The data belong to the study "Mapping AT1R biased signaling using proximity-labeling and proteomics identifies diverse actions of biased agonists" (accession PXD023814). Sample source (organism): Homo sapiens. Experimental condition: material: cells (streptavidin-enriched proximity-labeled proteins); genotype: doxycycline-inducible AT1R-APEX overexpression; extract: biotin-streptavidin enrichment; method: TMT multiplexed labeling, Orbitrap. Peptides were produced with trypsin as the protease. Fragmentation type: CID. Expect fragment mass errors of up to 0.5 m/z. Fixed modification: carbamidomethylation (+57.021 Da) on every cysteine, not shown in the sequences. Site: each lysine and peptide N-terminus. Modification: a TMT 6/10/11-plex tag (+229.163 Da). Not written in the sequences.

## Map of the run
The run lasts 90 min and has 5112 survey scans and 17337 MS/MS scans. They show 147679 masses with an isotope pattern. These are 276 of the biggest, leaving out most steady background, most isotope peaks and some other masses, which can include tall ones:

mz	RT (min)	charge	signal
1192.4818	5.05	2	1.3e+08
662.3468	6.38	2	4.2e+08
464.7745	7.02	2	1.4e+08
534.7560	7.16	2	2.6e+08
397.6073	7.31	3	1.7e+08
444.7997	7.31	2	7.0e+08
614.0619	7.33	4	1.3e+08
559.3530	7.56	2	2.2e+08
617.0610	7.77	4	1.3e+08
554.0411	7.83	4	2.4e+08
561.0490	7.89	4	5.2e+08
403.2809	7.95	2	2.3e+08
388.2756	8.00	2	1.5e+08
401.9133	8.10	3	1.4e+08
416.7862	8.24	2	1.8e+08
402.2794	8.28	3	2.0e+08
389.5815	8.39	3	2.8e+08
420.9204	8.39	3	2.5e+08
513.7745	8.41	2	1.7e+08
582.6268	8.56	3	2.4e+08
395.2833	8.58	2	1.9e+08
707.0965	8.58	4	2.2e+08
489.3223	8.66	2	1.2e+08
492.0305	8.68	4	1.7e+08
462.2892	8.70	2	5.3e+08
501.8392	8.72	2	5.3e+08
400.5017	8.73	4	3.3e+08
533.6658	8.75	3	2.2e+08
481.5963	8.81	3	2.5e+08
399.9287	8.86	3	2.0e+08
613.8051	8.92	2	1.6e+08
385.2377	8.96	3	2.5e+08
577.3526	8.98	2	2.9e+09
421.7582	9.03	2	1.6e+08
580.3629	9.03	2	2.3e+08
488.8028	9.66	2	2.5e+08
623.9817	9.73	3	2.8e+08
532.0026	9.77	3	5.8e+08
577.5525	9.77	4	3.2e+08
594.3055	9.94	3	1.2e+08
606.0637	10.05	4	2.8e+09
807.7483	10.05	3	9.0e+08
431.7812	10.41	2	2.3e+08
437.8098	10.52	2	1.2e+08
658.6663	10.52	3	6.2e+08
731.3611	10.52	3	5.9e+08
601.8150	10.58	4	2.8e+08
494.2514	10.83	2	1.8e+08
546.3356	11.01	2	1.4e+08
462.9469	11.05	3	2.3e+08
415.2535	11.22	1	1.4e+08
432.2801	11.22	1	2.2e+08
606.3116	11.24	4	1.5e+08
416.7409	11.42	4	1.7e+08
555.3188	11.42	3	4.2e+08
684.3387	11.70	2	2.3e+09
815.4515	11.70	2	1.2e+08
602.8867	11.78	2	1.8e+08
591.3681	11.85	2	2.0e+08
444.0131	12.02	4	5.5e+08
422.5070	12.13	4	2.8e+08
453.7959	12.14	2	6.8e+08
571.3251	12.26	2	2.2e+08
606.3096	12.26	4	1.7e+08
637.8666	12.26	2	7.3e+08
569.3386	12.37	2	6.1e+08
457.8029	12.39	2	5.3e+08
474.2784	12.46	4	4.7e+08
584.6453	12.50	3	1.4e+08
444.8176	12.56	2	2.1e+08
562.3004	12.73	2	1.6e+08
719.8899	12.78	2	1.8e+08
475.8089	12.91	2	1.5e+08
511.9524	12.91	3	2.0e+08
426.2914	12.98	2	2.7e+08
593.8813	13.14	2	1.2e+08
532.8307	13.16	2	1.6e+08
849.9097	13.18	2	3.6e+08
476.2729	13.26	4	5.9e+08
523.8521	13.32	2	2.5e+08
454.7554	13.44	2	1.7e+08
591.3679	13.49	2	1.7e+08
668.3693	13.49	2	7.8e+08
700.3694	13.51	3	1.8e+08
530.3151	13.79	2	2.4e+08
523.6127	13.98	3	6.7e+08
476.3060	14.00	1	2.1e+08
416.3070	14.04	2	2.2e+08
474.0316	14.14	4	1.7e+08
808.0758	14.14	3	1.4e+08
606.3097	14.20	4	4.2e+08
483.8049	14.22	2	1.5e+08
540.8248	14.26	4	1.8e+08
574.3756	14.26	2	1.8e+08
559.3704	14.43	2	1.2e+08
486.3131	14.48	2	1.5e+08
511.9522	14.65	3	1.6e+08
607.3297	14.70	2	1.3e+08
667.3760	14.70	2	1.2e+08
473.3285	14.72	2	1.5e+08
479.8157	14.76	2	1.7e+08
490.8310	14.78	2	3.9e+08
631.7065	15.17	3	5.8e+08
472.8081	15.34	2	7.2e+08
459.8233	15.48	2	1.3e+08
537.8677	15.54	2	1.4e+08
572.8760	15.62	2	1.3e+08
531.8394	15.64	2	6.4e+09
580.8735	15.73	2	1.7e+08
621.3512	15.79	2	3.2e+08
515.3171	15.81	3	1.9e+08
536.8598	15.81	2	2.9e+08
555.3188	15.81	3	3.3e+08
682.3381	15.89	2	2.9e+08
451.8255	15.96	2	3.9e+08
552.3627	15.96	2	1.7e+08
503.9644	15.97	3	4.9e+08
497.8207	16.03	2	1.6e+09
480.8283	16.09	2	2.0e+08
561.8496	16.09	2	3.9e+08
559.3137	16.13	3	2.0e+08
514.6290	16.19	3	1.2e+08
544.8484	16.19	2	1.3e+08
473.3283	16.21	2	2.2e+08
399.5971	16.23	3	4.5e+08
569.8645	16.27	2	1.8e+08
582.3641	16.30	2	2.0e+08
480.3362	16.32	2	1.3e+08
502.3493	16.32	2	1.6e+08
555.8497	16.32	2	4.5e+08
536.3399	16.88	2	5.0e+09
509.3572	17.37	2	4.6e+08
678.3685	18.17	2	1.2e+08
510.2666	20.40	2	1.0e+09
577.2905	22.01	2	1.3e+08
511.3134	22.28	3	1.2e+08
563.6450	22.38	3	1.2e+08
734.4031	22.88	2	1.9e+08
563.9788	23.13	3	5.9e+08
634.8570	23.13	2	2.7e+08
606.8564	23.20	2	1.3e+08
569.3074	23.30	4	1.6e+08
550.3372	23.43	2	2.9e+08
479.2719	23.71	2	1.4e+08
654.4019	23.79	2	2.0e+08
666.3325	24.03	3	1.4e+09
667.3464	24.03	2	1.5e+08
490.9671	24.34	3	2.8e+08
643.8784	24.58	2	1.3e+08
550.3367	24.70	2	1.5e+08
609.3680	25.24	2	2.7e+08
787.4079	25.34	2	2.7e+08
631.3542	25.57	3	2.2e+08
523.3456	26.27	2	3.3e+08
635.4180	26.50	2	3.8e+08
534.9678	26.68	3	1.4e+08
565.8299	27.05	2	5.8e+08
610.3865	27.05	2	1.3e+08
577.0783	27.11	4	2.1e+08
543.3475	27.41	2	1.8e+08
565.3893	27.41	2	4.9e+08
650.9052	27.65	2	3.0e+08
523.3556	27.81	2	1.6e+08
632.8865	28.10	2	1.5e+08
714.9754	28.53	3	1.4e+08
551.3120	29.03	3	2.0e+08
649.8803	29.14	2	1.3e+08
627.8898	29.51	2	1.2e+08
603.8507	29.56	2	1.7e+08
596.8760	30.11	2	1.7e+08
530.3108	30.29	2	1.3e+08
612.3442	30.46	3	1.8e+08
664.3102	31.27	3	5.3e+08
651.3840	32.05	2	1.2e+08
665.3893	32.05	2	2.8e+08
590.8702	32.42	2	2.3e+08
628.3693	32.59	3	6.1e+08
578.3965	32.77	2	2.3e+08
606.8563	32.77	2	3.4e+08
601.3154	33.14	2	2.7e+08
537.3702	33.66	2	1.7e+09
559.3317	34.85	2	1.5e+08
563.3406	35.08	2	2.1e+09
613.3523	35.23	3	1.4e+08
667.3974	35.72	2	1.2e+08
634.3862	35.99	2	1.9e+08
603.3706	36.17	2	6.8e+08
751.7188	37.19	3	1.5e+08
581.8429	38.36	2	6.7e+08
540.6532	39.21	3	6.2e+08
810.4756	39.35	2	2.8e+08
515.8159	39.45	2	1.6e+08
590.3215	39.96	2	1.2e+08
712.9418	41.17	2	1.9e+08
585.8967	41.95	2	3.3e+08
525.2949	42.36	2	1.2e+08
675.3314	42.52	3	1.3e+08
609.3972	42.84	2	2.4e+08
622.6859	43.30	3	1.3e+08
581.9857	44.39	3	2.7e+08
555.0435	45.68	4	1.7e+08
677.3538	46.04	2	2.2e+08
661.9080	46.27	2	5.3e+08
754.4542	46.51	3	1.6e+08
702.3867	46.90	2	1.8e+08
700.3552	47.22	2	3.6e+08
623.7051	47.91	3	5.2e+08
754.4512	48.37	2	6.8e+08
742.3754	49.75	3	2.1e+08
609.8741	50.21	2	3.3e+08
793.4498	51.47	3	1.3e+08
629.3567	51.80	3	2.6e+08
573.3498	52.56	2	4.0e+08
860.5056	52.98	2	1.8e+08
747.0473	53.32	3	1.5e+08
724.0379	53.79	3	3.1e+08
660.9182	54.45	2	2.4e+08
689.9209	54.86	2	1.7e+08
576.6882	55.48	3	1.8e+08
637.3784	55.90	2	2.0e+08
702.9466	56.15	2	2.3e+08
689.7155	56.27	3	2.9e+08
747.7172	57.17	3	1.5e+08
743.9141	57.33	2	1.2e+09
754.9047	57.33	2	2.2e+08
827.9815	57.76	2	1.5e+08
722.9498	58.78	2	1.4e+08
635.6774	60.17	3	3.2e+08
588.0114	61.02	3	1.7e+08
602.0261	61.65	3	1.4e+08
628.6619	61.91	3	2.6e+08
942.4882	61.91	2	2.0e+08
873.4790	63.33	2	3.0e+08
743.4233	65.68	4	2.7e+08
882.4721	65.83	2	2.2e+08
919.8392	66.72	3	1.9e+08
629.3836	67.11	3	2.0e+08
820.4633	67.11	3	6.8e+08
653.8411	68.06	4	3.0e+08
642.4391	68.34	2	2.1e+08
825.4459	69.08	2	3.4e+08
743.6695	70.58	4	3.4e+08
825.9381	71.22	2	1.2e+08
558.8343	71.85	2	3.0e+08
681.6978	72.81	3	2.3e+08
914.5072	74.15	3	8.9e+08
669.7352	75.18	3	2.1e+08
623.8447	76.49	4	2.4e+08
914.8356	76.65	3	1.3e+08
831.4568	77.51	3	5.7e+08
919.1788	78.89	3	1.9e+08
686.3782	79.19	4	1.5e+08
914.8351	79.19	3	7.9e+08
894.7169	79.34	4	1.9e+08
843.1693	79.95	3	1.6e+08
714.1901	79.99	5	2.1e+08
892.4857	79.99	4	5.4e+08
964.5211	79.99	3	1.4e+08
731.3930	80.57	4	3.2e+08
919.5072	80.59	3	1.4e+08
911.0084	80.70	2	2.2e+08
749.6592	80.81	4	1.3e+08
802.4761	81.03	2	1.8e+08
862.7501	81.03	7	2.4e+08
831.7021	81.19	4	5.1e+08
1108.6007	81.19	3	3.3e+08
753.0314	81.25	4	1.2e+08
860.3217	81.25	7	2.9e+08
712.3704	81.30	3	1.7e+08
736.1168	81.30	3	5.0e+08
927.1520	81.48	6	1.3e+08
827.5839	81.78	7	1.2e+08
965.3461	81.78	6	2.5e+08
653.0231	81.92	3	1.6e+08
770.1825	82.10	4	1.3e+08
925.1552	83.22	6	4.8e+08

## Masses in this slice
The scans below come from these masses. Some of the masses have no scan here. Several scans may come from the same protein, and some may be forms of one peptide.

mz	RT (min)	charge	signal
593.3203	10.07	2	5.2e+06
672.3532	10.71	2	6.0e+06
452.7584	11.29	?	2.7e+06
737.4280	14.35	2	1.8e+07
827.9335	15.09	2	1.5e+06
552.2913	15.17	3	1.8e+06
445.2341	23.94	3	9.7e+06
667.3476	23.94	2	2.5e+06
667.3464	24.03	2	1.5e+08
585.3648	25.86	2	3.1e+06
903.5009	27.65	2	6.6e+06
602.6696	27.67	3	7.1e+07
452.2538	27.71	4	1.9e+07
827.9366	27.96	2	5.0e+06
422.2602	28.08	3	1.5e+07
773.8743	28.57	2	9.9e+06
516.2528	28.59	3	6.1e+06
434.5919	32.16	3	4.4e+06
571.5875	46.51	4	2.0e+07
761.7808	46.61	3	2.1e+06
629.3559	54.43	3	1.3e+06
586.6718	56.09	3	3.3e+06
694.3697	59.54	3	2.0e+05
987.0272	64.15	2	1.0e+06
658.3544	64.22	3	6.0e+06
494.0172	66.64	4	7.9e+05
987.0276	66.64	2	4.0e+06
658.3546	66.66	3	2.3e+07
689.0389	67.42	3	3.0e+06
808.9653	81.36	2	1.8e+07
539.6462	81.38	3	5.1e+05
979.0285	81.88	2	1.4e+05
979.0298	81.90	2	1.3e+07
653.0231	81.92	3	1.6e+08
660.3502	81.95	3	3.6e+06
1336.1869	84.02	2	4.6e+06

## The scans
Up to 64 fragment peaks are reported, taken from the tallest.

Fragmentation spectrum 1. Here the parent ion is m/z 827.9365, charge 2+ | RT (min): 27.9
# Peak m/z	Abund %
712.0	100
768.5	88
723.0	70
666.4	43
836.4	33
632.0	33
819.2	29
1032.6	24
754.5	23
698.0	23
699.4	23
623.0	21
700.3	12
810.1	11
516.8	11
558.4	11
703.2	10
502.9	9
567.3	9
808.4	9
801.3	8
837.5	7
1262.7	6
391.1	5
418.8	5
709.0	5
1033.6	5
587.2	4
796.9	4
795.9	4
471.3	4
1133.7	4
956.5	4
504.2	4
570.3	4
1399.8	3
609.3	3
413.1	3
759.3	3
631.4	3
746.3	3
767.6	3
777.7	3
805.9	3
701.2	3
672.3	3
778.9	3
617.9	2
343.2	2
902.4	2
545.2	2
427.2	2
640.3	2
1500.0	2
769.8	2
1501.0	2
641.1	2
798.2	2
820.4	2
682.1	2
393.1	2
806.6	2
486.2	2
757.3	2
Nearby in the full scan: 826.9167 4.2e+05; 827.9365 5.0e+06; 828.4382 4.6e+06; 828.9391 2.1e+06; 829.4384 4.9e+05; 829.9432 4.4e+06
ID: LQVEHPVTECIT - almost certain
Peaks accounted for: 393.1 [y3]; 956.5 [y8]; 343.2 [b1]; 471.3 [b2]; 570.3 [b3]; 699.4 [b4]; 836.4 [b5]; 1032.6 [b7]; 516.8 [b7++]; 1133.7 [b8]; 567.3 [b8++]; 1262.7 [b9]; 632.0 [b9++]; 712.0 [b10++]; 768.5 [b11++]; 504.2 [y4-H2O]; 801.3 [y7-H2O]; 558.4 [b8-H2O++]; 808.4 [a5]; 819.2 [parent-H2O++]; 700.3 [b4 isotope]; 837.5 [b5 isotope]; 1033.6 [b7 isotope]

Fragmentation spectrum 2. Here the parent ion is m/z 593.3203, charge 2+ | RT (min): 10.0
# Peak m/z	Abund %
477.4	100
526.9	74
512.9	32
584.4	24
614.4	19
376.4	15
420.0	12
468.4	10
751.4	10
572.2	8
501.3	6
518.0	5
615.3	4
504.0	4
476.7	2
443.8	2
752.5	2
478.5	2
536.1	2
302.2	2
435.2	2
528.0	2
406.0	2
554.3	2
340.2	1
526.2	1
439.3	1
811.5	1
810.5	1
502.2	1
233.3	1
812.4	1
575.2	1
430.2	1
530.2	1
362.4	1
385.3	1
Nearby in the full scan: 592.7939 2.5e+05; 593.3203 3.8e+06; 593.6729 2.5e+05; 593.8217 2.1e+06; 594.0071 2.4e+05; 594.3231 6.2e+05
ID: TVAIHSDVD - almost certain
Peaks accounted for: 572.2 [y5]; 501.3 [b3]; 614.4 [b4]; 751.4 [b5]; 376.4 [b5++]; 420.0 [b6++]; 477.4 [b7++]; 526.9 [b8++]; 468.4 [b7-H2O++]; 584.4 [parent-H2O++]; 502.2 [b3 isotope]; 615.3 [b4 isotope]; 752.5 [b5 isotope]

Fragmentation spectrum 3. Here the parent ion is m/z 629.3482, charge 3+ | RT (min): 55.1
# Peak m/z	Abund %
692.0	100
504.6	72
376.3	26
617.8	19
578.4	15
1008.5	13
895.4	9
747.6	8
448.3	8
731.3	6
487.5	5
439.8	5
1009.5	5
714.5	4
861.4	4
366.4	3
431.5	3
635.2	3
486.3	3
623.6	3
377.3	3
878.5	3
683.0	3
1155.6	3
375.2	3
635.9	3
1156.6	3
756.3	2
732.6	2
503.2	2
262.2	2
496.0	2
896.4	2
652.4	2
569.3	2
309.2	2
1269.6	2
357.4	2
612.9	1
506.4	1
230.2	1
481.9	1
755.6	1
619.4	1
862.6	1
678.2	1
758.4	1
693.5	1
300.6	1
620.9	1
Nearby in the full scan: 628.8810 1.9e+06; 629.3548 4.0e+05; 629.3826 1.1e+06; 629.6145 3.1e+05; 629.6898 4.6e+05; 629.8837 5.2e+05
ID: CLEVFFEGWLK - almost certain
Peaks accounted for: 376.3 [y1]; 861.4 [y5]; 1008.5 [y6]; 1155.6 [y7]; 578.4 [y7++]; 692.0 [y9++]; 503.2 [b2]; 731.3 [b4]; 878.5 [b5]; 439.8 [b5++]; 756.3 [b10++]; 714.5 [y4-H2O]; 504.6 [y6++ or b6-H2O++]; 377.3 [y1 isotope]; 862.6 [y5 isotope]; 1009.5 [y6 isotope]

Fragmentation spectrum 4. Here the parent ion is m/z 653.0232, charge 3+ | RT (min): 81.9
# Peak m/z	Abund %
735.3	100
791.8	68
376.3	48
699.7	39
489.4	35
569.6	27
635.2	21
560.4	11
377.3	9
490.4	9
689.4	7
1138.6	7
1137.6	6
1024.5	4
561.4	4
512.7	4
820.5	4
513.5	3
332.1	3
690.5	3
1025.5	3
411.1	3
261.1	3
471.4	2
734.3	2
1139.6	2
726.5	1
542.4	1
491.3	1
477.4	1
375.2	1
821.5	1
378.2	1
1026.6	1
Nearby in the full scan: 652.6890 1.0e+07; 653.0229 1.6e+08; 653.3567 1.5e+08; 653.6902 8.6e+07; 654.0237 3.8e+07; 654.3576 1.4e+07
ID: SYLNMDAIMEAIK - almost certain
Peaks accounted for: 376.3 [y1]; 489.4 [y2]; 560.4 [y3]; 820.5 [y5]; 1024.5 [b7]; 512.7 [b7++]; 1137.6 [b8]; 569.6 [b8++]; 635.2 [b9++]; 699.7 [b10++]; 735.3 [b11++]; 791.8 [b12++]; 377.3 [y1 isotope]; 490.4 [y2 isotope]; 561.4 [y3 isotope]; 821.5 [y5 isotope]; 1025.5 [b7 isotope]

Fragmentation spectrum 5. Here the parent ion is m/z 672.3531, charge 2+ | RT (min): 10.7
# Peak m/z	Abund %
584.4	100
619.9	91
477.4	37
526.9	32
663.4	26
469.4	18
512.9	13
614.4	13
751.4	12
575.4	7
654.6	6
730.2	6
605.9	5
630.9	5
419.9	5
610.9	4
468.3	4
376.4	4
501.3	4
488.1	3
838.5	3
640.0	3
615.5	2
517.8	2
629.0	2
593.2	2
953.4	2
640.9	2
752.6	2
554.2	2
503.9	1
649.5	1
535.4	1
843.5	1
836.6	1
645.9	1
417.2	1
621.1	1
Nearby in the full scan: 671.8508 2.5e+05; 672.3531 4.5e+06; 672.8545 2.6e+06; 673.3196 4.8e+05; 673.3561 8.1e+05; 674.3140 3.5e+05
Relative to scan 2, the neutral mass is about 158.07 Da heavier. Recurring here: scan 2's b3, b4, b5, b7++ and b8++. Moved by the same mass: that scan's y5 to 730.2 (y7 here).
ID: TVAIHSDVDAS - almost certain
Peaks accounted for: 730.2 [y7]; 501.3 [b3]; 614.4 [b4]; 751.4 [b5]; 838.5 [b6]; 953.4 [b7]; 477.4 [b7++]; 526.9 [b8++]; 584.4 [b9++]; 619.9 [b10++]; 488.1 [y5-H2O]; 663.4 [parent-H2O++]; 615.5 [b4 isotope]; 752.6 [b5 isotope]

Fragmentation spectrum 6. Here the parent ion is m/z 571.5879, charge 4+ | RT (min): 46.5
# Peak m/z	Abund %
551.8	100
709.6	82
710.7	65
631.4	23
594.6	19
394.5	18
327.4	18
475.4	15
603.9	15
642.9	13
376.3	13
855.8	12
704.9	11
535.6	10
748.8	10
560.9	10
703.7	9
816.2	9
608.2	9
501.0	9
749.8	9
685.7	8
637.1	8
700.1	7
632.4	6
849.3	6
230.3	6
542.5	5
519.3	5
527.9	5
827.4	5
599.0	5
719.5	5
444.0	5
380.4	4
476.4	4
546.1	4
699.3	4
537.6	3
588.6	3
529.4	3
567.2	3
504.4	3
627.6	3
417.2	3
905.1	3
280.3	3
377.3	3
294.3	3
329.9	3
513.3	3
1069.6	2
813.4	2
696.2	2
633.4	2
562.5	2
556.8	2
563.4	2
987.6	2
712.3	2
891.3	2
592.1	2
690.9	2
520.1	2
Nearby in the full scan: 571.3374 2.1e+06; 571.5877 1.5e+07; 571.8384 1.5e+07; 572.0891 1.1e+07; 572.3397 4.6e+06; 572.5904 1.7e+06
ID: KAEVNTIPGFDGVVK with a sodium ion in place of a proton (+21.982 Da) (unlocalised) - highly likely
Peaks accounted for: 376.3 [y1]; 475.4 [y2]; 631.4 [y4]; 1069.6 [y8]; 535.6 [y8++]; 748.8 [y12++]; 813.4 [y13++]; 294.3 [b1++]; 329.9 [b2++]; 394.5 [b3++]; 444.0 [b4++]; 501.0 [b5++]; 551.8 [b6++]; 608.2 [b7++]; 855.8 [b12++]; 905.1 [b13++]; 377.3 [y1 isotope]; 476.4 [y2 isotope]; 632.4 [y4 isotope]

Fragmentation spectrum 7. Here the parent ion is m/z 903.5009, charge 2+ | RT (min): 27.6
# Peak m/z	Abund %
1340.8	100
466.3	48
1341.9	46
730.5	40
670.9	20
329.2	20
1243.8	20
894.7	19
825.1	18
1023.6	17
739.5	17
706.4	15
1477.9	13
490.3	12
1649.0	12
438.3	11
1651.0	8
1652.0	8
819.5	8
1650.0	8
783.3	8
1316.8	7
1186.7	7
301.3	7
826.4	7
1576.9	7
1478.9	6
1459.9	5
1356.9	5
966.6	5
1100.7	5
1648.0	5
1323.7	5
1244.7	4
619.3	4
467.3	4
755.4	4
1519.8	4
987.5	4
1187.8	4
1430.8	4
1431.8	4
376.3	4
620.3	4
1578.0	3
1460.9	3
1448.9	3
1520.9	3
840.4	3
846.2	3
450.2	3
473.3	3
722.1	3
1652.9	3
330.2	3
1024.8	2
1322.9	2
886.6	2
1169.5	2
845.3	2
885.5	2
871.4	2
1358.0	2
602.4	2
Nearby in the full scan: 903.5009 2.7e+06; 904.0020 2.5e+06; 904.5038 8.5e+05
ID: VHPGYGFLSENK - almost certain
Peaks accounted for: 376.3 [y1]; 490.3 [y2]; 619.3 [y3]; 706.4 [y4]; 819.5 [y5]; 966.6 [y6]; 1023.6 [y7]; 1186.7 [y8]; 1243.8 [y9]; 1340.8 [y10]; 670.9 [y10++]; 1477.9 [y11]; 739.5 [y11++]; 329.2 [b1]; 466.3 [b2]; 840.4 [b6]; 987.5 [b7]; 1100.7 [b8]; 1316.8 [b10]; 1430.8 [b11]; 473.3 [y2-NH3]; 1322.9 [y10-H2O]; 1323.7 [y10-NH3]; 1459.9 [y11-H2O]; 730.5 [y11-H2O++]; 301.3 [a1]; 438.3 [a2]; 894.7 [parent-H2O++]; 467.3 [b2 isotope]; 1024.8 [y7 isotope]; 1244.7 [y9 isotope]; 1341.9 [y10 isotope]; 1431.8 [b11 isotope]; 1478.9 [y11 isotope]

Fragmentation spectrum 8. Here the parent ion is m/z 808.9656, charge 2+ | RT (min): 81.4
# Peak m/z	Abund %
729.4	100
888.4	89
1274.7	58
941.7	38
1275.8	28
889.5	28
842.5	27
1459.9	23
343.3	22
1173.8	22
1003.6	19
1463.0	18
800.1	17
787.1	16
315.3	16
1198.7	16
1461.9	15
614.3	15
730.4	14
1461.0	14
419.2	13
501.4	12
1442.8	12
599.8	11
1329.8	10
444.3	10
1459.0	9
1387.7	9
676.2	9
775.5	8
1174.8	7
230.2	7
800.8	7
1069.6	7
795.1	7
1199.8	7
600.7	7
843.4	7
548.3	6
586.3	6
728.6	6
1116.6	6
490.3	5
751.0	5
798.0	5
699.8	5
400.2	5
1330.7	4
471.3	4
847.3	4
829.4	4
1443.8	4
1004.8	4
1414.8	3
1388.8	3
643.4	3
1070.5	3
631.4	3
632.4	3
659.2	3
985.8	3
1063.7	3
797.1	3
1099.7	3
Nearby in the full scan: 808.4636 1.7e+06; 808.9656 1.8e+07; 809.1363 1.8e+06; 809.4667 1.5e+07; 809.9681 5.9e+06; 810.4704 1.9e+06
ID: ITGLDLVQEMIR - almost certain
Peaks accounted for: 419.2 [y3]; 548.3 [y4]; 676.2 [y5]; 775.5 [y6]; 888.4 [y7]; 1003.6 [y8]; 1116.6 [y9]; 1173.8 [y10]; 1274.7 [y11]; 343.3 [b1]; 444.3 [b2]; 501.4 [b3]; 614.3 [b4]; 729.4 [b5]; 842.5 [b6]; 941.7 [b7]; 1069.6 [b8]; 1198.7 [b9]; 1329.8 [b10]; 1442.8 [b11]; 1099.7 [y9-NH3]; 315.3 [a1]; 586.3 [a4]; 1414.8 [a11]; 800.1 [parent-H2O++]; 730.4 [b5 isotope]; 843.4 [b6 isotope]; 889.5 [y7 isotope]; 1004.8 [y8 isotope]; 1070.5 [b8 isotope]; 1174.8 [y10 isotope]; 1199.8 [b9 isotope]; 1275.8 [y11 isotope]; 1330.7 [b10 isotope]; 1443.8 [b11 isotope]

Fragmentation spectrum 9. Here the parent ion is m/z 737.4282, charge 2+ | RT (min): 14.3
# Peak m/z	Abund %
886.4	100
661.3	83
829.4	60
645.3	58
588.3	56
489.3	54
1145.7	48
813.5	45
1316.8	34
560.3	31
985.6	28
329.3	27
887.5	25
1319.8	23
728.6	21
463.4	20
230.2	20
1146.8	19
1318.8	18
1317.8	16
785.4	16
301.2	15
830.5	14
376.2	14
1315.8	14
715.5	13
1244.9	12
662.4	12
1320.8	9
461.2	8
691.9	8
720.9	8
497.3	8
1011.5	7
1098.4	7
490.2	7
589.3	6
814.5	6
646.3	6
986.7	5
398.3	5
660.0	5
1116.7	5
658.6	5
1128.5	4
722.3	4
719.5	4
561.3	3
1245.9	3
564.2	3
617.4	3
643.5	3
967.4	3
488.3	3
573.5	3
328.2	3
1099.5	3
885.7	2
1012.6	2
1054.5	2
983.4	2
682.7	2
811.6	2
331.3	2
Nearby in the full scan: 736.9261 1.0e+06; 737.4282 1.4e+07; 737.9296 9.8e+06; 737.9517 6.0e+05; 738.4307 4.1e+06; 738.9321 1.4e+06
ID: VCVGPAPTSK - almost certain
Peaks accounted for: 376.2 [y1]; 463.4 [y2]; 661.3 [y4]; 829.4 [y6]; 886.4 [y7]; 985.6 [y8]; 1145.7 [y9]; 573.5 [y9++]; 329.3 [b1]; 489.3 [b2]; 588.3 [b3]; 645.3 [b4]; 813.5 [b6]; 1011.5 [b8]; 1098.4 [b9]; 643.5 [y4-H2O]; 811.6 [y6-H2O]; 1128.5 [y9-NH3]; 301.2 [a1]; 461.2 [a2]; 560.3 [a3]; 617.4 [a4]; 785.4 [a6]; 728.6 [parent-H2O++]; 490.2 [b2 isotope]; 589.3 [b3 isotope]; 646.3 [b4 isotope]; 662.4 [y4 isotope]; 814.5 [b6 isotope]; 830.5 [y6 isotope]; 887.5 [y7 isotope]; 986.7 [y8 isotope]; 1012.6 [b8 isotope]; 1099.5 [b9 isotope]; 1146.8 [y9 isotope]

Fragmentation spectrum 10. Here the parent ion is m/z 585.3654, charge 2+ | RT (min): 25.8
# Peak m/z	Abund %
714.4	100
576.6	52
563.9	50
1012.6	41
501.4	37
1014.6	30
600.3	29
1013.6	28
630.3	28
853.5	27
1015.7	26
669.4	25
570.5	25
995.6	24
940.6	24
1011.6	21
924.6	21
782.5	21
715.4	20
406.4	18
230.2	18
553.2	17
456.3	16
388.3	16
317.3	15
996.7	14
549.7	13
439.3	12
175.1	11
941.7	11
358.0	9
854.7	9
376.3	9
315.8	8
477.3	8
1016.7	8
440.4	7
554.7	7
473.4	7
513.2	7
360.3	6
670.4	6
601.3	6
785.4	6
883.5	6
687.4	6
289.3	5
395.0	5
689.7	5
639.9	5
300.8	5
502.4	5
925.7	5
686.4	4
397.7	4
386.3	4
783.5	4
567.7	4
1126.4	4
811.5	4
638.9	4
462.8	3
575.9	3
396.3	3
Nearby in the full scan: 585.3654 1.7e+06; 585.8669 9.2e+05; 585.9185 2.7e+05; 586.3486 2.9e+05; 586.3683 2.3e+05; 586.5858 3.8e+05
ID: SALVNPLAR - almost certain
Peaks accounted for: 175.1 [y1]; 456.3 [y4]; 669.4 [y6]; 782.5 [y7]; 853.5 [y8]; 317.3 [b1]; 388.3 [b2]; 501.4 [b3]; 600.3 [b4]; 714.4 [b5]; 811.5 [b6]; 924.6 [b7]; 995.6 [b8]; 439.3 [y4-NH3]; 553.2 [y5-NH3]; 289.3 [a1]; 360.3 [a2]; 473.4 [a3]; 686.4 [a5]; 576.6 [parent-H2O++]; 502.4 [b3 isotope]; 601.3 [b4 isotope]; 670.4 [y6 isotope]; 715.4 [b5 isotope]; 854.7 [y8 isotope]; 925.7 [b7 isotope]; 996.7 [b8 isotope]

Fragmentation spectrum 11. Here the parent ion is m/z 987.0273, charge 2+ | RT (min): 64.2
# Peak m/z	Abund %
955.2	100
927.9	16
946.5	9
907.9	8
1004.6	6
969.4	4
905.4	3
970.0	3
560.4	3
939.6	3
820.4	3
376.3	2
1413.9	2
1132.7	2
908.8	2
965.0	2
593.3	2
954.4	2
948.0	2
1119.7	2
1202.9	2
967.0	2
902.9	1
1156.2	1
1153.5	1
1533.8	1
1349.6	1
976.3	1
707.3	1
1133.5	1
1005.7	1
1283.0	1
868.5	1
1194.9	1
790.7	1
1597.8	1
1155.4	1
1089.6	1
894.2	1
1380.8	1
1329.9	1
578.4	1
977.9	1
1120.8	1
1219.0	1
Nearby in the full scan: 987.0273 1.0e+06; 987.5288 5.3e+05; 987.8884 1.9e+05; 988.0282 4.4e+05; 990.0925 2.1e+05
Against scan 4, the neutral mass is about 15.99 Da heavier. The peaks in common include scan 4's y1, y3 and y5.
ID: SYLNM(+15.99)DAIMEAIK - highly likely
Peaks accounted for: 376.3 [y1]; 560.4 [y3]; 820.4 [y5]; 1004.6 [y7]; 969.4 [b6]; 1413.9 [b10]; 1005.7 [y7 isotope]

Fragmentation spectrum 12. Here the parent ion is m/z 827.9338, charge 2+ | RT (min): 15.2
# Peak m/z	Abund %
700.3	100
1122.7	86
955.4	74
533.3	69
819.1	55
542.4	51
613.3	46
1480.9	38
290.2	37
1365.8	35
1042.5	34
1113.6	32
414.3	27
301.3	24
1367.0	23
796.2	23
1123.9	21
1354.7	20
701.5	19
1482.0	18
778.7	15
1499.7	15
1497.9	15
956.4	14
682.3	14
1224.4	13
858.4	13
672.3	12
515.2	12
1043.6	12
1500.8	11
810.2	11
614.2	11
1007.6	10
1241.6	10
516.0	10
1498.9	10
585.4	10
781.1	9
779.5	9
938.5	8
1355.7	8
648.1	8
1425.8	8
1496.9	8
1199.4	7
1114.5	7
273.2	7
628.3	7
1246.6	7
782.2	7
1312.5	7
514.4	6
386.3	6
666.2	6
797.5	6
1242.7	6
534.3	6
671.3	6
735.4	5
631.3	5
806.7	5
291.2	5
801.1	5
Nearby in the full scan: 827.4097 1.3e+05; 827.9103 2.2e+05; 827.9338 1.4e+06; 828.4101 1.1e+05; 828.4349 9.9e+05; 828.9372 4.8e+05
ID: ALQASPPLDQDDR - almost certain
Peaks accounted for: 290.2 [y2]; 533.3 [y4]; 858.4 [y7]; 955.4 [y8]; 1042.5 [y9]; 1113.6 [y10]; 1241.6 [y11]; 1354.7 [y12]; 301.3 [b1]; 414.3 [b2]; 542.4 [b3]; 613.3 [b4]; 700.3 [b5]; 797.5 [b6]; 1007.6 [b8]; 1122.7 [b9]; 1365.8 [b11]; 1480.9 [b12]; 515.2 [y4-H2O]; 631.3 [y5-NH3]; 938.5 [y8-NH3]; 682.3 [b5-H2O]; 386.3 [a2]; 514.4 [a3]; 585.4 [a4]; 819.1 [parent-H2O++]; 534.3 [y4 isotope]; 614.2 [b4 isotope]; 956.4 [y8 isotope]; 1043.6 [y9 isotope]; 1114.5 [y10 isotope]; 1123.9 [b9 isotope]; 1242.7 [y11 isotope]; 1355.7 [y12 isotope]; 1367.0 [b11 isotope]; 1482.0 [b12 isotope]

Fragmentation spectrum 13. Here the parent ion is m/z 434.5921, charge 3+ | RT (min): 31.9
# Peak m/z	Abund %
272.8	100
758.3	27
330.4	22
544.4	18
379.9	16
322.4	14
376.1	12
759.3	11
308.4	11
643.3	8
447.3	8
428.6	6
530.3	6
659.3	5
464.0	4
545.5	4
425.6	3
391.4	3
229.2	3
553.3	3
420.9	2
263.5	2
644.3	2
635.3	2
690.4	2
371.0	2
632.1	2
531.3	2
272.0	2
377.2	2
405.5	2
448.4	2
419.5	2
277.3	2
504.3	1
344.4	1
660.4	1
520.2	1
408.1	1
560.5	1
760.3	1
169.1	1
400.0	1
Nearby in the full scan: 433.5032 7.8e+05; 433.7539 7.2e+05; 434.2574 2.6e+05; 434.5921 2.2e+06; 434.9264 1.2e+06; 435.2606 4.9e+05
ID: NWLDPAK - almost certain
Peaks accounted for: 376.1 [y1]; 447.3 [y2]; 544.4 [y3]; 272.8 [y3++]; 659.3 [y4]; 330.4 [y4++]; 530.3 [b2]; 643.3 [b3]; 322.4 [b3++]; 758.3 [b4]; 379.9 [b4++]; 377.2 [y1 isotope]; 448.4 [y2 isotope]; 531.3 [b2 isotope]; 545.5 [y3 isotope]; 644.3 [b3 isotope]; 660.4 [y4 isotope]; 759.3 [b4 isotope]

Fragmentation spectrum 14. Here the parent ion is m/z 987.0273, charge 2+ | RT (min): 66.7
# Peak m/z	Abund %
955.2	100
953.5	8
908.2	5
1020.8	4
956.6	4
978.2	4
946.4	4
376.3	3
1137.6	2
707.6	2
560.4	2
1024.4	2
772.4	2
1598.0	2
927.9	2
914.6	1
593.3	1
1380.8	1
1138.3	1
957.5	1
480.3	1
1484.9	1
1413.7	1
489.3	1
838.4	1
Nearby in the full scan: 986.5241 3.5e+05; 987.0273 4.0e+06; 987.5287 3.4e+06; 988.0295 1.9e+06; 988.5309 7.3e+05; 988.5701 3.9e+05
Same precursor as scan 11, but 2 min later. A modification may sit on another residue here, which would move the fragments between the two sites. The peaks in common include scan 11's b10, y1 and y3.
ID: SYLNMDAIM(+15.99)EAIK - almost certain
Peaks accounted for: 376.3 [y1]; 560.4 [y3]; 1020.8 [y7]; 480.3 [b2]; 707.6 [b4]; 953.5 [b6]; 1137.6 [b8]; 1413.7 [b10]; 978.2 [parent-H2O++]

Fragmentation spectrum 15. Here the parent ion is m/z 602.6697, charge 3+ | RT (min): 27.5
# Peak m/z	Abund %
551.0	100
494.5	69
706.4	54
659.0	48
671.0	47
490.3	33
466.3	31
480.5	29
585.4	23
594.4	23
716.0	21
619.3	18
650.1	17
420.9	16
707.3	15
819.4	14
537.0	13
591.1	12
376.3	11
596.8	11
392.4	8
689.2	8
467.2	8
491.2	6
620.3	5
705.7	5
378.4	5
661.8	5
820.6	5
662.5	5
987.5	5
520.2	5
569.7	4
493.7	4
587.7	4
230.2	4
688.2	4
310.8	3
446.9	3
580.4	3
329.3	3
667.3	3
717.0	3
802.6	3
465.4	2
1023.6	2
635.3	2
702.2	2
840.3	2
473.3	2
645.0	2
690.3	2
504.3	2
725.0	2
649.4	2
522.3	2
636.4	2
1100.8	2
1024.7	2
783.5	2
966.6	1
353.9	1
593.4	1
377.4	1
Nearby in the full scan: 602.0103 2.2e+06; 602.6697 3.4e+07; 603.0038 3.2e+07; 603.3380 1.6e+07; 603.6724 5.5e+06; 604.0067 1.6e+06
Same neutral mass as scan 7, at another charge and at about the same time. Shared peaks include scan 7's y1, y2, y3, y4, y5, y6, y7 and y10++.
ID: VHPGYGFLSENK - almost certain
Peaks accounted for: 376.3 [y1]; 490.3 [y2]; 619.3 [y3]; 706.4 [y4]; 819.4 [y5]; 966.6 [y6]; 1023.6 [y7]; 671.0 [y10++]; 329.3 [b1]; 466.3 [b2]; 420.9 [b6++]; 987.5 [b7]; 494.5 [b7++]; 551.0 [b8++]; 594.4 [b9++]; 659.0 [b10++]; 716.0 [b11++]; 473.3 [y2-NH3]; 661.8 [y10-H2O++]; 650.1 [b10-H2O++]; 585.4 [b9-H2O++ or y8-NH3++]; 596.8 [parent-H2O+++]; 377.4 [y1 isotope]; 467.2 [b2 isotope]; 491.2 [y2 isotope]; 707.3 [y4 isotope]; 820.6 [y5 isotope]; 1024.7 [y7 isotope]

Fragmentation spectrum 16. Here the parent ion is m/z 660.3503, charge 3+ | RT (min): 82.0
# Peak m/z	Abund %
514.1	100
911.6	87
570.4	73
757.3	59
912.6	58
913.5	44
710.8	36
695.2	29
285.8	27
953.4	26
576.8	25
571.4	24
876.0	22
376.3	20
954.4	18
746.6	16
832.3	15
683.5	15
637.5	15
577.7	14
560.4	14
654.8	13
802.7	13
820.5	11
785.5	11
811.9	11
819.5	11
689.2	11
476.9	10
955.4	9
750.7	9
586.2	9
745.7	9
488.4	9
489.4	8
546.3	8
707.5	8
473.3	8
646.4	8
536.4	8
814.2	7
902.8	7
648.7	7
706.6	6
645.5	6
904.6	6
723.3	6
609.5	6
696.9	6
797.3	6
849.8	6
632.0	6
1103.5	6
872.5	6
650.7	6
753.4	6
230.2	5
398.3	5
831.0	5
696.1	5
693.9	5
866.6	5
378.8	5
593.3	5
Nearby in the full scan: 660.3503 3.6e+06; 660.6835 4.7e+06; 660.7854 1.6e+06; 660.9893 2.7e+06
ID: no confident match

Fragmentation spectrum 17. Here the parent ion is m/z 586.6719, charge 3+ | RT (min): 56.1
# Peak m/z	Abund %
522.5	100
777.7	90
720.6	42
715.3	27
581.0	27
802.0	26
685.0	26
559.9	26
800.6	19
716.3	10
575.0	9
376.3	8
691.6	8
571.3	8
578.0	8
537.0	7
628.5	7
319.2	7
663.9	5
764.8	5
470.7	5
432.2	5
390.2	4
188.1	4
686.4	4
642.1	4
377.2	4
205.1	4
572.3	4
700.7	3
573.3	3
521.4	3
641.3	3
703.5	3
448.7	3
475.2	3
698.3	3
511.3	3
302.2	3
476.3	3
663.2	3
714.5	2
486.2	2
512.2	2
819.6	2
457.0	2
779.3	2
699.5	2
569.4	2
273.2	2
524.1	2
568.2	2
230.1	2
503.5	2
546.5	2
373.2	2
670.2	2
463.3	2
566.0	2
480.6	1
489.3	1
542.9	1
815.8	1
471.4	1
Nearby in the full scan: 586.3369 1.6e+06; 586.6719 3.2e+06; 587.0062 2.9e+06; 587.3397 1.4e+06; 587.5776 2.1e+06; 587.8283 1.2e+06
ID: M(+15.99)PVIKPDIANW - almost certain
Peaks accounted for: 205.1 [y1]; 319.2 [y2]; 390.2 [y3]; 715.3 [y6]; 537.0 [y7++]; 691.6 [y10++]; 686.4 [b4]; 522.5 [b5++]; 628.5 [b7++]; 685.0 [b8++]; 720.6 [b9++]; 777.7 [b10++]; 581.0 [parent-H2O+++]; 716.3 [y6 isotope]

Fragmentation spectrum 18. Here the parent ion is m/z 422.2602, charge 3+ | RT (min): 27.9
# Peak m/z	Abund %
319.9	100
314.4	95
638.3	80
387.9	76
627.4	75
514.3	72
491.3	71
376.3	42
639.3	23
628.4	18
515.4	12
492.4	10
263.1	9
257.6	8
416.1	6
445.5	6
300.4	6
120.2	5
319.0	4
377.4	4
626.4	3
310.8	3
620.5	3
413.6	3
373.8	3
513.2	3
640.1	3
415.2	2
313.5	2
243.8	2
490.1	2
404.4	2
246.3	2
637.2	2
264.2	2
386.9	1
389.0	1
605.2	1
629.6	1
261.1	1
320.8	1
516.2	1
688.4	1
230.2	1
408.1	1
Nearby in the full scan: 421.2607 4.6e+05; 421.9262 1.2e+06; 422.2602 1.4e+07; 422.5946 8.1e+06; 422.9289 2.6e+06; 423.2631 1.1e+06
ID: GQVLFDK - almost certain
Peaks accounted for: 491.3 [y2]; 638.3 [y3]; 319.9 [y3++]; 415.2 [b2]; 514.3 [b3]; 257.6 [b3++]; 627.4 [b4]; 314.4 [b4++]; 387.9 [b5++]; 376.3 [y1 or y4++]; 120.2 [imm(F)]; 492.4 [y2 isotope]; 515.4 [b3 isotope]; 628.4 [b4 isotope]; 639.3 [y3 isotope]

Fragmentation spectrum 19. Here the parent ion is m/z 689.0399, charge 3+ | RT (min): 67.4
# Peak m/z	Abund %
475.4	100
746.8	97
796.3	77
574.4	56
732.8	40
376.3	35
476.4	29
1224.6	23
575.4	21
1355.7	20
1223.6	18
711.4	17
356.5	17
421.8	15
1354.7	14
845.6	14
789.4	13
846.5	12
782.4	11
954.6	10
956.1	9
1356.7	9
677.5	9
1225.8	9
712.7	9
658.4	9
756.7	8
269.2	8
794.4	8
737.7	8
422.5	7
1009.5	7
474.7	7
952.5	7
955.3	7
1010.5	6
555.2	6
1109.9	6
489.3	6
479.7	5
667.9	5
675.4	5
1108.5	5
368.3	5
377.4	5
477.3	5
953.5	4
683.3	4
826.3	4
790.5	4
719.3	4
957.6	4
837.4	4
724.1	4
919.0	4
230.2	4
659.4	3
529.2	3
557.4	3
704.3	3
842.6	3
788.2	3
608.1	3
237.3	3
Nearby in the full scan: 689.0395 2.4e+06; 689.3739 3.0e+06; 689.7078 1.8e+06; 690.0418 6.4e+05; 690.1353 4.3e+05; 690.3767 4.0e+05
ID: WLEMYGVDMHVVK - almost certain
Peaks accounted for: 376.3 [y1]; 475.4 [y2]; 574.4 [y3]; 711.4 [y4]; 356.5 [y4++]; 842.6 [y5]; 421.8 [y5++]; 957.6 [y6]; 704.3 [y10++]; 658.4 [b3]; 789.4 [b4]; 952.5 [b5]; 1009.5 [b6]; 1108.5 [b7]; 1223.6 [b8]; 1354.7 [b9]; 746.8 [b10++]; 796.3 [b11++]; 845.6 [b12++]; 377.4 [y1 isotope]; 476.4 [y2 isotope]; 575.4 [y3 isotope]; 659.4 [b3 isotope]; 790.5 [b4 isotope]; 953.5 [b5 isotope]

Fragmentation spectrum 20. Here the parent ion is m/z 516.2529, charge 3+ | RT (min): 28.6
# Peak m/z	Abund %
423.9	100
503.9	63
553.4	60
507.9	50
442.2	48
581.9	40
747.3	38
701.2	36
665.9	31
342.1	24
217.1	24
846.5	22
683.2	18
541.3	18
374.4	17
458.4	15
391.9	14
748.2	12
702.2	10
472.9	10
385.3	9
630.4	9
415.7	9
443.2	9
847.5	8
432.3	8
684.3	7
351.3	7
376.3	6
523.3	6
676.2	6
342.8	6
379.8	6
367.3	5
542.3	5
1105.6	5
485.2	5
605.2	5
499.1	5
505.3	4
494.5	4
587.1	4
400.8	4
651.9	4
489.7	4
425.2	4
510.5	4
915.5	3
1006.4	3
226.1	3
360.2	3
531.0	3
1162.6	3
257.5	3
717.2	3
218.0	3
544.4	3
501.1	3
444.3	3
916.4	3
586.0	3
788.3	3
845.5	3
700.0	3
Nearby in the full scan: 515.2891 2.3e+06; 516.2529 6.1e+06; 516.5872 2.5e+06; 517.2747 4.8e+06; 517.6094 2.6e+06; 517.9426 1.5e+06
ID: MADEAVCVGPAPT - almost certain
Peaks accounted for: 217.1 [y2]; 385.3 [y4]; 442.2 [y5]; 541.3 [y6]; 701.2 [y7]; 432.3 [b2]; 676.2 [b4]; 747.3 [b5]; 374.4 [b5++]; 846.5 [b6]; 423.9 [b6++]; 1006.4 [b7]; 503.9 [b7++]; 1105.6 [b8]; 553.4 [b8++]; 1162.6 [b9]; 581.9 [b9++]; 630.4 [b10++]; 665.9 [b11++]; 367.3 [y4-H2O]; 523.3 [y6-H2O]; 544.4 [b8-H2O++]; 443.2 [y5 isotope]; 542.3 [y6 isotope]; 702.2 [y7 isotope]; 748.2 [b5 isotope]; 847.5 [b6 isotope]

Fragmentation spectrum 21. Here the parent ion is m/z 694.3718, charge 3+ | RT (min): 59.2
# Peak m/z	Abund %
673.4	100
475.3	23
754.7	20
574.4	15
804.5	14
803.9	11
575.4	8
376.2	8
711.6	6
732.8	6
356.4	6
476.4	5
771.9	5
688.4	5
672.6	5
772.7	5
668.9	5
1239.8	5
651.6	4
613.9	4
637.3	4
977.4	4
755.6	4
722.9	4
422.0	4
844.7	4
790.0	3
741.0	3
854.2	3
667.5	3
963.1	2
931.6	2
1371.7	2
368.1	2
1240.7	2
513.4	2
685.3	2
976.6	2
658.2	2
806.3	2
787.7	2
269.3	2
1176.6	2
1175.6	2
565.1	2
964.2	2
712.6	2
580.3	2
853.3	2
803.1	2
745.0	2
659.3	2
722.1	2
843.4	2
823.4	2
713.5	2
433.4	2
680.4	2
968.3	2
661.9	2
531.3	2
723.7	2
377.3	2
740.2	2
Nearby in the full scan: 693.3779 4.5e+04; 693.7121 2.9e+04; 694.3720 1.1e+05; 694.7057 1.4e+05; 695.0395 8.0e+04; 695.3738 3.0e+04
Against scan 19, the neutral mass is about 16.00 Da heavier. Shared peaks include that scan's b3, y1, y2, y3, y4, y4++ and y5++. Shifted by that mass, divided by the ion's charge: scan 19's b8 to 1239.8, b10++ to 754.7, b11++ to 803.9.
ID: WLEM(+15.99)YGVDMHVVK - highly likely
Peaks accounted for: 376.2 [y1]; 475.3 [y2]; 574.4 [y3]; 711.6 [y4]; 356.4 [y4++]; 422.0 [y5++]; 658.2 [b3]; 513.4 [b6++]; 1239.8 [b8]; 754.7 [b10++]; 803.9 [b11++]; 377.3 [y1 isotope]; 476.4 [y2 isotope]; 1240.7 [b8 isotope]

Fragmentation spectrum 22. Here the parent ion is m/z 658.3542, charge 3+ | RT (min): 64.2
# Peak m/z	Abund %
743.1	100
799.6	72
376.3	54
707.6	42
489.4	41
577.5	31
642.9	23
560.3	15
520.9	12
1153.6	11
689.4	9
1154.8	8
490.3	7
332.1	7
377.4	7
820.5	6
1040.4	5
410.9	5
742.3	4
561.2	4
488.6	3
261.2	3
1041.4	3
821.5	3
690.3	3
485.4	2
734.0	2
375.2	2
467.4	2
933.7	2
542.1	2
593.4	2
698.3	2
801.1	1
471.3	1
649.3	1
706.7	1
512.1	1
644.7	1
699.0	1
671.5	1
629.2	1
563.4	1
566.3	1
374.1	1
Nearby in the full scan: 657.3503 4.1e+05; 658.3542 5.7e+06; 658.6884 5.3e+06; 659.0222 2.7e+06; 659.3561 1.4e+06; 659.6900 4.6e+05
Compared with scan 4, the neutral mass is about 15.99 Da heavier. The peaks in common include that scan's y1, y2 and y5. Moved by the same mass, divided by the ion's charge: scan 4's b7 to 1040.4, b7++ to 520.9, b8 to 1153.6, b8++ to 577.5, b9++ to 642.9.
ID: SYLNM(+15.99)DAIMEAIK - almost certain
Peaks accounted for: 376.3 [y1]; 489.4 [y2]; 689.4 [y4]; 820.5 [y5]; 410.9 [y5++]; 593.4 [b3]; 485.4 [b6++]; 1040.4 [b7]; 520.9 [b7++]; 1153.6 [b8]; 577.5 [b8++]; 642.9 [b9++]; 707.6 [b10++]; 743.1 [b11++]; 799.6 [b12++]; 734.0 [b11-H2O++]; 560.3 [y8++ or y3]; 377.4 [y1 isotope]; 490.3 [y2 isotope]; 821.5 [y5 isotope]; 1041.4 [b7 isotope]; 1154.8 [b8 isotope]

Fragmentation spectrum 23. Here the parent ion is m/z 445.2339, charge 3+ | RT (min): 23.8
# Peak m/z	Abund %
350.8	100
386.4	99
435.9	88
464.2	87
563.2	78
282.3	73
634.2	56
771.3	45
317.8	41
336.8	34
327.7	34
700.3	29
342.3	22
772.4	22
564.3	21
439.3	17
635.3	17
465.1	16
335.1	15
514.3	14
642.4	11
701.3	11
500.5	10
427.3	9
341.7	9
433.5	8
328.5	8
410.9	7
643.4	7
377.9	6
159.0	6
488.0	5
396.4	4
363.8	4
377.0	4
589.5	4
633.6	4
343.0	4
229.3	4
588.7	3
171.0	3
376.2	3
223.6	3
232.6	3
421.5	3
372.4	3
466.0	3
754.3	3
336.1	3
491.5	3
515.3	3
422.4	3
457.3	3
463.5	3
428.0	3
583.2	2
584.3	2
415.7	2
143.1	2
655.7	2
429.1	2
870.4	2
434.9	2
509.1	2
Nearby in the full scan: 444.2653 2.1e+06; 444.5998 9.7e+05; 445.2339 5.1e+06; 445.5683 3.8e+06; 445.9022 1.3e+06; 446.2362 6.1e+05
ID: INGWAVECR - almost certain
Peaks accounted for: 335.1 [y2]; 464.2 [y3]; 232.6 [y3++]; 563.2 [y4]; 282.3 [y4++]; 634.2 [y5]; 317.8 [y5++]; 410.9 [y6++]; 457.3 [b2]; 514.3 [b3]; 700.3 [b4]; 350.8 [b4++]; 771.3 [b5]; 386.4 [b5++]; 870.4 [b6]; 435.9 [b6++]; 500.5 [b7++]; 341.7 [b4-H2O++]; 159.0 [imm(W)]; 465.1 [y3 isotope]; 515.3 [b3 isotope]; 564.3 [y4 isotope]; 635.3 [y5 isotope]; 701.3 [b4 isotope]; 772.4 [b5 isotope]

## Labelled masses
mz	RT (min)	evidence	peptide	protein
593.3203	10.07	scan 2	TVAIHSDVD	PCCA
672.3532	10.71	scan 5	TVAIHSDVDAS	PCCA
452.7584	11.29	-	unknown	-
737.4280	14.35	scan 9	VCVGPAPTSK	PCCA
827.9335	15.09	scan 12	ALQASPPLDQDDR	TJP2
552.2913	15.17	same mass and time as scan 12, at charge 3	ALQASPPLDQDDR	TJP2
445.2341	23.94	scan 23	INGWAVECR	PCCA
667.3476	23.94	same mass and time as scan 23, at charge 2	INGWAVECR	PCCA
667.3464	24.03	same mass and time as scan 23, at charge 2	INGWAVECR	PCCA
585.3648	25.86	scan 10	SALVNPLAR	SEC16A
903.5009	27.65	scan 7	VHPGYGFLSENK	PCCA
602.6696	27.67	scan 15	VHPGYGFLSENK	PCCA
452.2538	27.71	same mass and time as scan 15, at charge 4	VHPGYGFLSENK	PCCA
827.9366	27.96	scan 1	LQVEHPVTECIT	PCCA
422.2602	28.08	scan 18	GQVLFDK	EPB41L2 (or a close relative)
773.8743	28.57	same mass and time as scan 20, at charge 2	MADEAVCVGPAPT	PCCA
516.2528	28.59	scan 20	MADEAVCVGPAPT	PCCA
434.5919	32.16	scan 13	NWLDPAK	EPB41L2 (or a close relative)
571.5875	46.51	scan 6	KAEVNTIPGFDGVVK and a sodium ion in place of a proton (+21.982 Da), position not fixed by the fragments	PCCA
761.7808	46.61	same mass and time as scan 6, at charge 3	KAEVNTIPGFDGVVK plus a sodium ion in place of a proton (+21.982 Da), site not determined	PCCA
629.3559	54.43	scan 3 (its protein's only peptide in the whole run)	CLEVFFEGWLK	TRIM66 (rests on one peptide)
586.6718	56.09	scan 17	M(+15.99)PVIKPDIANW	PCCA
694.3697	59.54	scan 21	WLEM(+15.99)YGVDMHVVK	EPB41L5
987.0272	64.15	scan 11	SYLNM(+15.99)DAIMEAIK	PCCA
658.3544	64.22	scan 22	SYLNM(+15.99)DAIMEAIK	PCCA
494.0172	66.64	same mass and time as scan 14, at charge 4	SYLNMDAIM(+15.99)EAIK	PCCA
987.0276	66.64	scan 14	SYLNMDAIM(+15.99)EAIK	PCCA
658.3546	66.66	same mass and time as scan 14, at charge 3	SYLNMDAIM(+15.99)EAIK	PCCA
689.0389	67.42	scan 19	WLEMYGVDMHVVK	EPB41L5
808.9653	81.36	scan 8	ITGLDLVQEMIR	PCCA
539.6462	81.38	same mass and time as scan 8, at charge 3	ITGLDLVQEMIR	PCCA
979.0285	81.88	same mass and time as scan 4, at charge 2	SYLNMDAIMEAIK	PCCA
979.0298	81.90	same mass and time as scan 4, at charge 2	SYLNMDAIMEAIK	PCCA
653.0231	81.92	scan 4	SYLNMDAIMEAIK	PCCA
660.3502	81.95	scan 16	unknown	-
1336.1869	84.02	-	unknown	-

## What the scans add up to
- Scans 1, 2, 4, 5, 6, 7, 8, 9, 11, 14, 15, 17, 20, 22 and 23: 11 peptides of Propionyl-CoA carboxylase alpha chain, mitochondrial (PCCA, P05165). These scans cover residues 89-99, 105-132, 139-150, 186-200, 354-375, 391-399 and 549-559 of its 728 residues.
- Scans 13 and 18: 2 peptides of Band 4.1-like protein 2 (EPB41L2, O43491). These scans cover residues 240-246 and 271-277 of its 1005 residues. Each could also come from a close relative.